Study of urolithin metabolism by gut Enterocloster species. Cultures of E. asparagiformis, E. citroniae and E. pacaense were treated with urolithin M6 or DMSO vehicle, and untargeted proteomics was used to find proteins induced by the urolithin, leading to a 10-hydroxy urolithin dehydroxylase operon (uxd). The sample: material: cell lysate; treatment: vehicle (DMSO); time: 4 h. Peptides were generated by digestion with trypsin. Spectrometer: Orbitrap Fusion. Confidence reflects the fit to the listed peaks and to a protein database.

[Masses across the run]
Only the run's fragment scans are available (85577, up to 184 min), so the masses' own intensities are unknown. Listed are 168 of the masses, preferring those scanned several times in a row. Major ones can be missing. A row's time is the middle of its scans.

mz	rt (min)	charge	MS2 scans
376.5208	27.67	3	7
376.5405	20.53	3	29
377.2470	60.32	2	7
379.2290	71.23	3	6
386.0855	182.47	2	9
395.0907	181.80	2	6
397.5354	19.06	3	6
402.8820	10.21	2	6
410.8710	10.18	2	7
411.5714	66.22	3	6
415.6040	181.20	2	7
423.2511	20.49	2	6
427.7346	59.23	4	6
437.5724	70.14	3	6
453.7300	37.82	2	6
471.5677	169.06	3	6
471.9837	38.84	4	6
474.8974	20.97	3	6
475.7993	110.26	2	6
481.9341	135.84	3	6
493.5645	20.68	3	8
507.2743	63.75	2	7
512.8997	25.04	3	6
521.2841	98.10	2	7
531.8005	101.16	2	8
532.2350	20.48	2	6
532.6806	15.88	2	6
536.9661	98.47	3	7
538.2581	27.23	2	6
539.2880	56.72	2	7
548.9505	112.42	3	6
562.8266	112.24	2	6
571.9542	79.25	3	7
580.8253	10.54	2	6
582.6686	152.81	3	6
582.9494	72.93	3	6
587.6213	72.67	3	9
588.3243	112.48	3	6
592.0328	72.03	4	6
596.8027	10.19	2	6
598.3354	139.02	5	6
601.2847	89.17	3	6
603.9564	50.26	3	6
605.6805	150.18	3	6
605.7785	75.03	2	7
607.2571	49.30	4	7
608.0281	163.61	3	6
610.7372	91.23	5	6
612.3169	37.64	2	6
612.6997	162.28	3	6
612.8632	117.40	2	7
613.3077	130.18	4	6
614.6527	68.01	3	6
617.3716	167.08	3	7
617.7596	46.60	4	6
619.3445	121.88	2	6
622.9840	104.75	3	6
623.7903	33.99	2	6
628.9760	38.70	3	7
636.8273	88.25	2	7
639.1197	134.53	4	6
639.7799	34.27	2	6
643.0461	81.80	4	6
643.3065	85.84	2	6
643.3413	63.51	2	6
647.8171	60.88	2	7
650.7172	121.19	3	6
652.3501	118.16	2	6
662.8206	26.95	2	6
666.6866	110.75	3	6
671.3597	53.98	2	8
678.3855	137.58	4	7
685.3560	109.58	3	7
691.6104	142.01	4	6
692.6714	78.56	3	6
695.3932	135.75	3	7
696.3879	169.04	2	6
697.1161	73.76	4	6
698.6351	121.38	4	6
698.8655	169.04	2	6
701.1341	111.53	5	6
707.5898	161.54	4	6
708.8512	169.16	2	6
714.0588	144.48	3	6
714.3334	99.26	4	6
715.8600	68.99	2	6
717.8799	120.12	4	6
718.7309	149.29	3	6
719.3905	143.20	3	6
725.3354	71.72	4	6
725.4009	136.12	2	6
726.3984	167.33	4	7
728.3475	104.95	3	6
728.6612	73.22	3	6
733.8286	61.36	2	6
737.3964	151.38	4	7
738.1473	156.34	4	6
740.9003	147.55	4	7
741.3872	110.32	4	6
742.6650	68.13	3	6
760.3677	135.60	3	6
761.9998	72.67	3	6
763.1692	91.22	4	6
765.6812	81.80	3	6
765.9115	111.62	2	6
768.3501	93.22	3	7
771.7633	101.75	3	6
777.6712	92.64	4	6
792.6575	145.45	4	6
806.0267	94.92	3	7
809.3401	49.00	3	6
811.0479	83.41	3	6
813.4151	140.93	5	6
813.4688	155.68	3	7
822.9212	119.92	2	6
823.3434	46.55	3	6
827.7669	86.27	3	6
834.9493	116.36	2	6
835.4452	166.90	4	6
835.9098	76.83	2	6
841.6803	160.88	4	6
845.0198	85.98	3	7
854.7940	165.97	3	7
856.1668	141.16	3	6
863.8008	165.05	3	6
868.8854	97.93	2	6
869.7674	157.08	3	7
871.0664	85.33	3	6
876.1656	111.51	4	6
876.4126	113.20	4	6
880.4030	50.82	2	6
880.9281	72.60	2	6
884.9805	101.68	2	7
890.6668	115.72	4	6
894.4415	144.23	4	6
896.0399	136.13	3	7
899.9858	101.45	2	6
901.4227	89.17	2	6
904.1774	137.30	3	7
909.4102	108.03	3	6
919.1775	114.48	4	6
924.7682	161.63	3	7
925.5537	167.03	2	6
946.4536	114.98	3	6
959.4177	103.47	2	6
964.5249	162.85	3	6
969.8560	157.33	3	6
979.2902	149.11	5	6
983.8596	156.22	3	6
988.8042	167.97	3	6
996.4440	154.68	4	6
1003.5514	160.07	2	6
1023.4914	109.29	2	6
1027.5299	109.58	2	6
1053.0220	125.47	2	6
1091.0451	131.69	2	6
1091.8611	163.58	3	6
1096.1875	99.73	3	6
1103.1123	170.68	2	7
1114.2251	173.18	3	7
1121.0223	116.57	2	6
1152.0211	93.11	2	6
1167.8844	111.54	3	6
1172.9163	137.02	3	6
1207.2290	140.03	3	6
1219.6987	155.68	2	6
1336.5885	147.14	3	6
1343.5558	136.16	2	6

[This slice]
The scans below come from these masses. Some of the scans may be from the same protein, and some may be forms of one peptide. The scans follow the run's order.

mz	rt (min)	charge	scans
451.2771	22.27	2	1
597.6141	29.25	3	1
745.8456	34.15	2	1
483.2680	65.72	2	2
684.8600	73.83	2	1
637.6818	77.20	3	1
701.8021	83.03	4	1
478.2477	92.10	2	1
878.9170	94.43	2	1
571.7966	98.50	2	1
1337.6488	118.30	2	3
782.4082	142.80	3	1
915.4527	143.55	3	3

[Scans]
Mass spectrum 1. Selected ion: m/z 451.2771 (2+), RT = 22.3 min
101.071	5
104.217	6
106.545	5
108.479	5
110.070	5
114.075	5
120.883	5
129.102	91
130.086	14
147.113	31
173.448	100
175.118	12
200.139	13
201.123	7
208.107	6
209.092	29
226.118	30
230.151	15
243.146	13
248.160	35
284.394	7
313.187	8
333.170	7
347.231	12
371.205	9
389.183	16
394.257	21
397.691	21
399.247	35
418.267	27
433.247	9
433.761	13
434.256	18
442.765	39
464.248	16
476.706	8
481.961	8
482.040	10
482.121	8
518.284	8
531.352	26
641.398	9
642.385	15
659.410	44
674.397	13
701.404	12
Fragment matches: imm. Q 101.071, y1-H2O 129.102, y1-NH3 130.086, y1 147.113, y4-NH3^2+ 201.123, b2-NH3 226.118, y2-H2O 230.151, b2 243.146, y2 248.160, internal QIA 313.187, y3 347.231, b3 371.205, y7^2+ 394.257, y4 418.267, prec-NH3^2+ 442.765, y5 531.352, y6-H2O 641.398, y6-NH3 642.385, y6 659.410
Peptide call: NKQIAVTK
Reliability: 99%
From: HDIG domain protein (CLOSTASPAR_00184, C0CT86, [Clostridium] asparagiforme)

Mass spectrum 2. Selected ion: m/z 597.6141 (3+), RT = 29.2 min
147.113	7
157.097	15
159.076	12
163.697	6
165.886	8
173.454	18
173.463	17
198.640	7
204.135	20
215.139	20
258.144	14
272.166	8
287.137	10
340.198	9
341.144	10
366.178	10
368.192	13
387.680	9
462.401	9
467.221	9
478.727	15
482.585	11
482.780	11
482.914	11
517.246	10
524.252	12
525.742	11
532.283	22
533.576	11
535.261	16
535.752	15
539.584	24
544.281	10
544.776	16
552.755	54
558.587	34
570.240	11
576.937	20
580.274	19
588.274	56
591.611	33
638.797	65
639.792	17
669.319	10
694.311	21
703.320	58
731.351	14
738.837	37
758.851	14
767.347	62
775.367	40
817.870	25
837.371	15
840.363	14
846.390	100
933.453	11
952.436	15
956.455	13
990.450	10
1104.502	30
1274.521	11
Fragment matches: y1 147.113, b2 157.097, internal GT 159.076, y2 204.135, b3 258.144, internal GTGA 287.137, b5-H2O 368.192, y10^2+ 467.221, y5 532.283, y13^2+ 552.755, y14^2+ 588.274, prec-H2O^3+ 591.611, y15^2+ 638.797, b8-H2O 669.319, y16-H2O^2+ 694.311, y16^2+ 703.320, y17^2+ 738.837, y18^2+ 767.347, y8 775.367, y19^2+ 817.870, y20-H2O^2+ 837.371, y11 990.450, y13 1104.502
Peptide call: VGTGAETAGGGSAAGDGRDGK
Reliability: 99%
From: PTS system IIBC component (CLOSTASPAR_01279, C0CWC5, [Clostridium] asparagiforme)

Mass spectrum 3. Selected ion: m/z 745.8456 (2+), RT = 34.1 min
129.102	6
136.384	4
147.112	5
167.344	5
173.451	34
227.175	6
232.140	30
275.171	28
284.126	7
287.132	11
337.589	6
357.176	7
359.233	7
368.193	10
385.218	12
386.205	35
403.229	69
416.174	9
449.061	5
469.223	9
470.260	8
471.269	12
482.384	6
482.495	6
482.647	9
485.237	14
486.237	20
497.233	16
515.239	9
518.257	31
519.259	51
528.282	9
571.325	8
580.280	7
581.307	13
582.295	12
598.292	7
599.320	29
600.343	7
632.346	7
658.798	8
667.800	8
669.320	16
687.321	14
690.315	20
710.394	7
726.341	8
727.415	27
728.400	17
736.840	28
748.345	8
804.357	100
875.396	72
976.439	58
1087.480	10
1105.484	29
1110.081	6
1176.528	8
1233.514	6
Relative to scan 2, this peptide measures about 300.14 Da lighter. Shifted by that mass, divided by the ion's charge: scan 2's y5 to 232.140 (y2 here), y11 to 690.315 (y8 here), y13 to 804.357 (y10 here), y19^2+ to 667.800 (y16^2+ here).
Fragment matches: a2 129.102, y2 232.140, internal GTGA 287.132, b5-H2O 368.193, b5 386.205, b6-H2O 497.233, b6 515.239, y16-H2O^2+ 658.798, y16^2+ 667.800, b8-H2O 669.320, b8 687.321, y8 690.315, b9-H2O 726.341, prec-H2O^2+ 736.840, y10 804.357, y11 875.396, y12 976.439, y13 1105.484, y14 1176.528
Peptide call: VGTGAETAGGGSAAGDGR
Reliability: 99%
From: PTS system IIBC component (CLOSTASPAR_01279, C0CWC5, [Clostridium] asparagiforme)

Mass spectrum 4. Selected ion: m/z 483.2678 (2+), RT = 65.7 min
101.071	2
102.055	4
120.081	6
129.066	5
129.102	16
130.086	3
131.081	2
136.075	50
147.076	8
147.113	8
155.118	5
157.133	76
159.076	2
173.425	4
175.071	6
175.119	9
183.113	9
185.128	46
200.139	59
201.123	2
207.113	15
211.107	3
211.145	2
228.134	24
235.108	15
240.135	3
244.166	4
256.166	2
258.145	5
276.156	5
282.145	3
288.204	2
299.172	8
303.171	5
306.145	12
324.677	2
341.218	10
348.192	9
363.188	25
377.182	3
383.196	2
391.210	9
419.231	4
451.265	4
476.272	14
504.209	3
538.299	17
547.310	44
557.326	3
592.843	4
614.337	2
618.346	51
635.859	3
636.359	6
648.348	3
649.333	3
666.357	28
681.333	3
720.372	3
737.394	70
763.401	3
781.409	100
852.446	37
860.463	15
Fragment matches: imm. E 102.055, y1-H2O 129.102, y1-NH3 130.086, imm. Y 136.075, y1 147.113, a2 157.133, internal LS-H2O 183.113, b2 185.128, internal LS 201.123, internal AY-CO 207.113, internal AY 235.108, internal AAL 256.166, y2-H2O 258.145, y2 276.156, internal AYA 306.145, b3 348.192, y3 363.188, internal AYAA 377.182, y7^2+ 391.210, b4 419.231, y4 476.272, y5 547.310, y6 618.346, y7-H2O 763.401, y7 781.409, y8 852.446
Peptide call: LAYAALSEK
Reliability: 99%
From: Ribosomal silencing factor RsfS (rsfS, C0D9L4, [Clostridium] asparagiforme)

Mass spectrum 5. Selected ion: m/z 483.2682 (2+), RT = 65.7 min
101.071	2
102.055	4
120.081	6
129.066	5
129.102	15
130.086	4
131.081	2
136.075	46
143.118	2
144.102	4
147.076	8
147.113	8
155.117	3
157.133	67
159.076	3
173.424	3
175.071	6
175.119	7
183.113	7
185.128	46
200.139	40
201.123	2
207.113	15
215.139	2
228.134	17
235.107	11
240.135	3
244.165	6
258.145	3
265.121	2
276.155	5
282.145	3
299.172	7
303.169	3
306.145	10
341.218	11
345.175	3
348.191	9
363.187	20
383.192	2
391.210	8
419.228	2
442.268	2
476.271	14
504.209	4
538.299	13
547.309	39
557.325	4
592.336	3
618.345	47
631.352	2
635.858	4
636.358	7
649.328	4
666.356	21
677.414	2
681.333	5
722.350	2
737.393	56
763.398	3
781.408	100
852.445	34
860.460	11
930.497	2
The same precursor as scan 4 and at about the same time. The peaks in common include that scan's y2, y3, y4, y5, y6, y7, y7^2+ and y8.
Fragment matches: imm. E 102.055, y1-H2O 129.102, y1-NH3 130.086, imm. Y 136.075, y1 147.113, a2 157.133, internal LS-H2O 183.113, b2 185.128, internal LS 201.123, internal AY-CO 207.113, internal AY 235.107, y2-H2O 258.145, y2 276.155, internal AYA 306.145, y3-H2O 345.175, b3 348.191, y3 363.187, y7^2+ 391.210, b4 419.228, y4 476.271, y5 547.309, y6 618.345, y7-H2O 763.398, y7 781.408, y8 852.445
Peptide call: LAYAALSEK
Reliability: 99%
From: Ribosomal silencing factor RsfS (rsfS, C0D9L4, [Clostridium] asparagiforme)

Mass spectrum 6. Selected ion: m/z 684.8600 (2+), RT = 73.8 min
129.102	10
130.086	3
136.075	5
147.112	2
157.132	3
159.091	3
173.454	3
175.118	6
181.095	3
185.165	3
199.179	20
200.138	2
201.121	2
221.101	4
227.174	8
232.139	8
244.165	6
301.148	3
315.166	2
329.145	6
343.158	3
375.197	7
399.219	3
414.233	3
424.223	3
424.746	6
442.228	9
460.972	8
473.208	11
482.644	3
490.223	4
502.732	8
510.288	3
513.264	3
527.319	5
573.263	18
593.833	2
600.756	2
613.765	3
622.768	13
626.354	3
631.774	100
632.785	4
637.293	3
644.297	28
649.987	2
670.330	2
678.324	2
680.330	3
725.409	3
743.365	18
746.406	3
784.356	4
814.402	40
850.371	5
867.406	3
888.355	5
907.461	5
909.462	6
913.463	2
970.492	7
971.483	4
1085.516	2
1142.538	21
Fragment matches: y1 175.118, a2 199.179, b2 227.174, y2 232.139, internal GDGV 329.145, internal IGDG 343.158, b4 399.219, y5 573.263, b7 626.354, y6 644.297, b8 725.409, y7 743.365, y8 814.402, y9 913.463, y10 970.492, y11 1085.516, y12 1142.538
Peptide call: IIGDGVAVAPEDGR
Reliability: 99%
From: PTS system IIBC component (CLOSTASPAR_01279, C0CWC5, [Clostridium] asparagiforme)

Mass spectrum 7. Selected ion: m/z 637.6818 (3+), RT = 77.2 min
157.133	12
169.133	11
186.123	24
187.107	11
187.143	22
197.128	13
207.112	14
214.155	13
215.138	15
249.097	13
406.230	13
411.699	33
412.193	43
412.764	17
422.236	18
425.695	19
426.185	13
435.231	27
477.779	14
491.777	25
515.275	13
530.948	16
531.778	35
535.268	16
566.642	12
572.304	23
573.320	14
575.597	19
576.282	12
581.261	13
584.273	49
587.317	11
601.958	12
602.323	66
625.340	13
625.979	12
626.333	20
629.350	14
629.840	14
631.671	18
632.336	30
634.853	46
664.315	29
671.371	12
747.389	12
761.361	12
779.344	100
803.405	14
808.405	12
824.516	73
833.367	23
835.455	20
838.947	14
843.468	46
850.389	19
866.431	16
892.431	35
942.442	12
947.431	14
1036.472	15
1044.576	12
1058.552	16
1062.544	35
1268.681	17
Fragment matches: a2 214.155, y8^2+ 422.236, b6-H2O 625.340, y12-NH3^2+ 626.333, prec-H2O^3+ 631.671, y12^2+ 634.853, y16^2+ 835.455, y8 843.468, y10 1058.552, y12 1268.681
Peptide call: QLTSNVPINTPADLSGRK
Reliability: 60%
From: Tripartite ATP-independent transporter DctP family solute receptor (ABID13_001635, A0ABV2FVG0, Enterocloster citroniae), if the peptide is right

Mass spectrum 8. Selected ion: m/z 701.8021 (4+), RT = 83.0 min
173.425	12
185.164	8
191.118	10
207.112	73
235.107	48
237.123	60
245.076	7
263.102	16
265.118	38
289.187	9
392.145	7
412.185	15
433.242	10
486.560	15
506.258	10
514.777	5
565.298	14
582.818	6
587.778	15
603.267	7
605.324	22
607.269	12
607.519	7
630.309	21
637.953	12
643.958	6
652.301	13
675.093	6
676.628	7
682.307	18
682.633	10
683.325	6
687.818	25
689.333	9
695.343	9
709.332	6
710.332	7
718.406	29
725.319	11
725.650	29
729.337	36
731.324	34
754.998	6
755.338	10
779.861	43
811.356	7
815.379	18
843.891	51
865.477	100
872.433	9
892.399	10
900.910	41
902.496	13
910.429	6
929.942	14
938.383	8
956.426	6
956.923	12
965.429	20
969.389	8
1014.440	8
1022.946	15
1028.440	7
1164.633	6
Fragment matches: none
Peptide call: unidentified

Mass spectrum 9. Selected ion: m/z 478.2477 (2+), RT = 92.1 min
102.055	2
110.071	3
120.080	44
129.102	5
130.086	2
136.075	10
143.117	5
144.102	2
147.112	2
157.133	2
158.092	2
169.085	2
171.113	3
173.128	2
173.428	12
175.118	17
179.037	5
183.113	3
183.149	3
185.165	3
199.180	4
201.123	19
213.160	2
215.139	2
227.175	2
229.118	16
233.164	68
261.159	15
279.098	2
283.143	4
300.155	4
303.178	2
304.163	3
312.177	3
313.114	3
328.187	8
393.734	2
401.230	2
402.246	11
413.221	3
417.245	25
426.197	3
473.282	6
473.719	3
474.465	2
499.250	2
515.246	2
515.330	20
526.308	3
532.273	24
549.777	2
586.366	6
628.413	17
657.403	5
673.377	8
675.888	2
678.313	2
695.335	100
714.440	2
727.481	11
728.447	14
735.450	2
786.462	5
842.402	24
Fragment matches: imm. E 102.055, imm. F 120.080, imm. Y 136.075, y1-NH3 158.092, y1 175.118, internal DL-CO 201.123, internal DL 229.118, a2 233.164, b2 261.159, internal YD 279.098, y2 304.163, y3 417.245, y4-NH3 515.246, y4 532.273, y5-NH3 678.313, y5 695.335, y6 842.402
Peptide call: LFYDLER
Reliability: 99%
From: Ribosomal silencing factor RsfS (rsfS, C0D9L4, [Clostridium] asparagiforme)

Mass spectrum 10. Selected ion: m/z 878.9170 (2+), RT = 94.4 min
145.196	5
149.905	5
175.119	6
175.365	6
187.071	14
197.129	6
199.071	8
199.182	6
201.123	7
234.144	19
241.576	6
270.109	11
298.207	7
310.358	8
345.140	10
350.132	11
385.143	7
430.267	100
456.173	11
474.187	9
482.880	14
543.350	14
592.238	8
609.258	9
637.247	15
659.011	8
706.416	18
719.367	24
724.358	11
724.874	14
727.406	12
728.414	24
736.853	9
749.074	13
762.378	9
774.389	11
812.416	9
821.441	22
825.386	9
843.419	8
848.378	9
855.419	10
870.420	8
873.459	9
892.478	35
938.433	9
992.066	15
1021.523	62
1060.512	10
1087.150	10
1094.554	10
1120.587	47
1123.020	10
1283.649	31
Fragment matches: internal EG 187.071, internal PV 197.129, y2 234.144, b3-H2O 270.109, b4 345.140, internal GEY 350.132, y4 430.267, b5-H2O 456.173, b5 474.187, y5 543.350, b6 637.247, y6 706.416, y7 821.441, y8 892.478, y9 1021.523, y10 1120.587, y11 1283.649
Peptide call: ASEGEYVEADYLPVSK
Reliability: 99%
From: HDIG domain protein (CLOSTASPAR_00184, C0CT86, [Clostridium] asparagiforme)

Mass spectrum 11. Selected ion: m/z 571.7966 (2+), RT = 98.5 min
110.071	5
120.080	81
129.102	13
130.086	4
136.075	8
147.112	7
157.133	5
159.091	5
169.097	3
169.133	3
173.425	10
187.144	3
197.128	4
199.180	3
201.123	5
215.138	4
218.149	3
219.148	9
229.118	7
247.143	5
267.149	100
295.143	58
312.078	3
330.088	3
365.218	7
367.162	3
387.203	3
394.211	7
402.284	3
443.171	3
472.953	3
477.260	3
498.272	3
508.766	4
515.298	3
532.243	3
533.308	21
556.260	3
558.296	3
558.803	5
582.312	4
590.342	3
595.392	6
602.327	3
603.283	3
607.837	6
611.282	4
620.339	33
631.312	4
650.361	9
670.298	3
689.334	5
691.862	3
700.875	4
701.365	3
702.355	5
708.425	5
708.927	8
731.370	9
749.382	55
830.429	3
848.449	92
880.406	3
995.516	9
Fragment matches: imm. F 120.080, y1-H2O 129.102, y1-NH3 130.086, y1 147.112, internal PA 169.097, y2-NH3 201.123, y2 218.149, internal FV-CO 219.148, internal VE 229.118, internal FV 247.143, a2 267.149, b2 295.143, y3 365.218, internal PAFA 387.203, b3 394.211, y5 533.308, y6-H2O 602.327, y6 620.339, b6-H2O 689.334, y7-H2O 731.370, y7 749.382, y8 848.449, y9 995.516
Peptide call: FFVESPAFAK
Reliability: 99%
From: HDIG domain protein (CLOSTASPAR_00184, C0CT86, [Clostridium] asparagiforme)

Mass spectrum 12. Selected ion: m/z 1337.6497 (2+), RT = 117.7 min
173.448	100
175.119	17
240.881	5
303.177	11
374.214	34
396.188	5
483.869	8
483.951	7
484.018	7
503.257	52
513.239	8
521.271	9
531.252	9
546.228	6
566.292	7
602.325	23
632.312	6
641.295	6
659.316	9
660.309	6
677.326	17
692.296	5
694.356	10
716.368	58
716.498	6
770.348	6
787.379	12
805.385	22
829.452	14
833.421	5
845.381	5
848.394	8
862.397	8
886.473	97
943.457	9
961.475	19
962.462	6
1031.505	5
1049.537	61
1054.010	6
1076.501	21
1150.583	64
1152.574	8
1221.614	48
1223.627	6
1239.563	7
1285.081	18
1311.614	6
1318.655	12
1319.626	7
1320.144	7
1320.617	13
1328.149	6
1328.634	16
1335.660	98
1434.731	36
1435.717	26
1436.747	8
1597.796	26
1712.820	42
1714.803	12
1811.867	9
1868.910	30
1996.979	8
Fragment matches: none
Peptide call: unknown
Seems to contain ions of: LGSSGFQQGVDYVNATYGLNVEAQR, charge 2, m/z 1337.15; its peaks: y1 175.119, y2 303.177, y3 374.214, y4 503.257, y5 602.325, b7 677.326, y6 716.368, b8 805.385, y7 829.452, y8 886.473, b10 961.475, y9 1049.537, b11 1076.501, y10 1150.583, b12 1239.563, y12 1335.660, y13 1434.731, y14 1597.796, y15 1712.820, y17 1868.910, y18 1996.979

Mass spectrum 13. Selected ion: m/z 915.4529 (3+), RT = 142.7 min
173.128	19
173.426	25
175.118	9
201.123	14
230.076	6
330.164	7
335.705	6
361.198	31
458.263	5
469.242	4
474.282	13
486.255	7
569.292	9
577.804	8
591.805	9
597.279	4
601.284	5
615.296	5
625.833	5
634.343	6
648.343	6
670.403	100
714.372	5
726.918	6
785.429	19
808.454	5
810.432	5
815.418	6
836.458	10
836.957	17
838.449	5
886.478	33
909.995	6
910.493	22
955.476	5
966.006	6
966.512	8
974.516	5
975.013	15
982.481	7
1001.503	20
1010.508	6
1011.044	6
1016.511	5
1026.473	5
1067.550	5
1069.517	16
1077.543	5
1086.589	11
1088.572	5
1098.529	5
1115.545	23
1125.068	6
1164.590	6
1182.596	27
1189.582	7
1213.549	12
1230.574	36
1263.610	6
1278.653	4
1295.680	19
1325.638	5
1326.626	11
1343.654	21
Fragment matches: none
Peptide call: no peptide assigned

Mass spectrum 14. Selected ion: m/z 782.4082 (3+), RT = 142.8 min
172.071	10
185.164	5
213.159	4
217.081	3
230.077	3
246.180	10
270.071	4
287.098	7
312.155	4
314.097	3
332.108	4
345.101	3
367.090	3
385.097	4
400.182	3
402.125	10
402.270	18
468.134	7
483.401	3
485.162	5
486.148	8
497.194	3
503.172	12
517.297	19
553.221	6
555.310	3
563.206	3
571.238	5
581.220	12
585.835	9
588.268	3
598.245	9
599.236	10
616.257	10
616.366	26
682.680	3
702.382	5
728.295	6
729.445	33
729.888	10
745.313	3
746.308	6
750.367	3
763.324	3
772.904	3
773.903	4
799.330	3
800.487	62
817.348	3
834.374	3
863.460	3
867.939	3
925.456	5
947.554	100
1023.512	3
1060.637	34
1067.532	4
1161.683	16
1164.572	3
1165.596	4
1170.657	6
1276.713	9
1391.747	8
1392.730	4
Fragment matches: a2 185.164, b2 213.159, y19^3+ 682.680, y6 750.367, y7 863.460, y16^2+ 867.939, y17^2+ 925.456, y19^2+ 1023.512, y10 1164.572
Peptide call: IVSPVDGEVVSVAETLHAYGFR
Reliability: 70%
From: PTS system IIBC component (CLOSTASPAR_01279, C0CWC5, [Clostridium] asparagiforme), if the peptide is right
Probably co-isolated: GNDDTLFALVDGVVK, charge 2, m/z 781.91; its peaks: b2 172.071, y2 246.180, b3 287.098, b4 402.125, y4 402.270, b5 503.172, y5 517.297, b6 616.257, y6 616.366, y7 729.445, b7 763.324, y8 800.487, y9 947.554, y10 1060.637, y11 1161.683, y12 1276.713

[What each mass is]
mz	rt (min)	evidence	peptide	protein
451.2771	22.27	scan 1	NKQIAVTK	HDIG domain protein (C0CT86)
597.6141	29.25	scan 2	VGTGAETAGGGSAAGDGRDGK	PTS system IIBC component (C0CWC5)
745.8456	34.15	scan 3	VGTGAETAGGGSAAGDGR	PTS system IIBC component (C0CWC5)
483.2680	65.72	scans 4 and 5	LAYAALSEK	rsfS
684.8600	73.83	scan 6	IIGDGVAVAPEDGR	PTS system IIBC component (C0CWC5)
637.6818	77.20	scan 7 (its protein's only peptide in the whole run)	QLTSNVPINTPADLSGRK (uncertain)	Tripartite ATP-independent transporter DctP family solute receptor (A0ABV2FVG0), if the peptide is right (rests on one peptide)
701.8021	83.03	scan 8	no label	-
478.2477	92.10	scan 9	LFYDLER	rsfS
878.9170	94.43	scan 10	ASEGEYVEADYLPVSK	HDIG domain protein (C0CT86)
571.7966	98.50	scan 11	FFVESPAFAK	HDIG domain protein (C0CT86)
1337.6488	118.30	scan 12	no label	-
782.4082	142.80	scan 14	IVSPVDGEVVSVAETLHAYGFR (uncertain)	PTS system IIBC component (C0CWC5), if the peptide is right
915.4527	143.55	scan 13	no label	-

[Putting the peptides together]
- Scans 1, 10 and 11: 3 peptides of HDIG domain protein (CLOSTASPAR_00184, C0CT86, [Clostridium] asparagiforme). These scans cover residues 21-28, 89-104 and 133-142 of its 315 residues.
- Scans 2, 3 and 6: 3 peptides of PTS system IIBC component (CLOSTASPAR_01279, C0CWC5, [Clostridium] asparagiforme). These scans cover residues 43-56 and 174-194 of its 753 residues. Scan 14 may belong here too.
- Scans 4, 5 and 9: 2 peptides of Ribosomal silencing factor RsfS (rsfS, C0D9L4, [Clostridium] asparagiforme). These scans cover residues 10-18 and 97-103 of its 117 residues.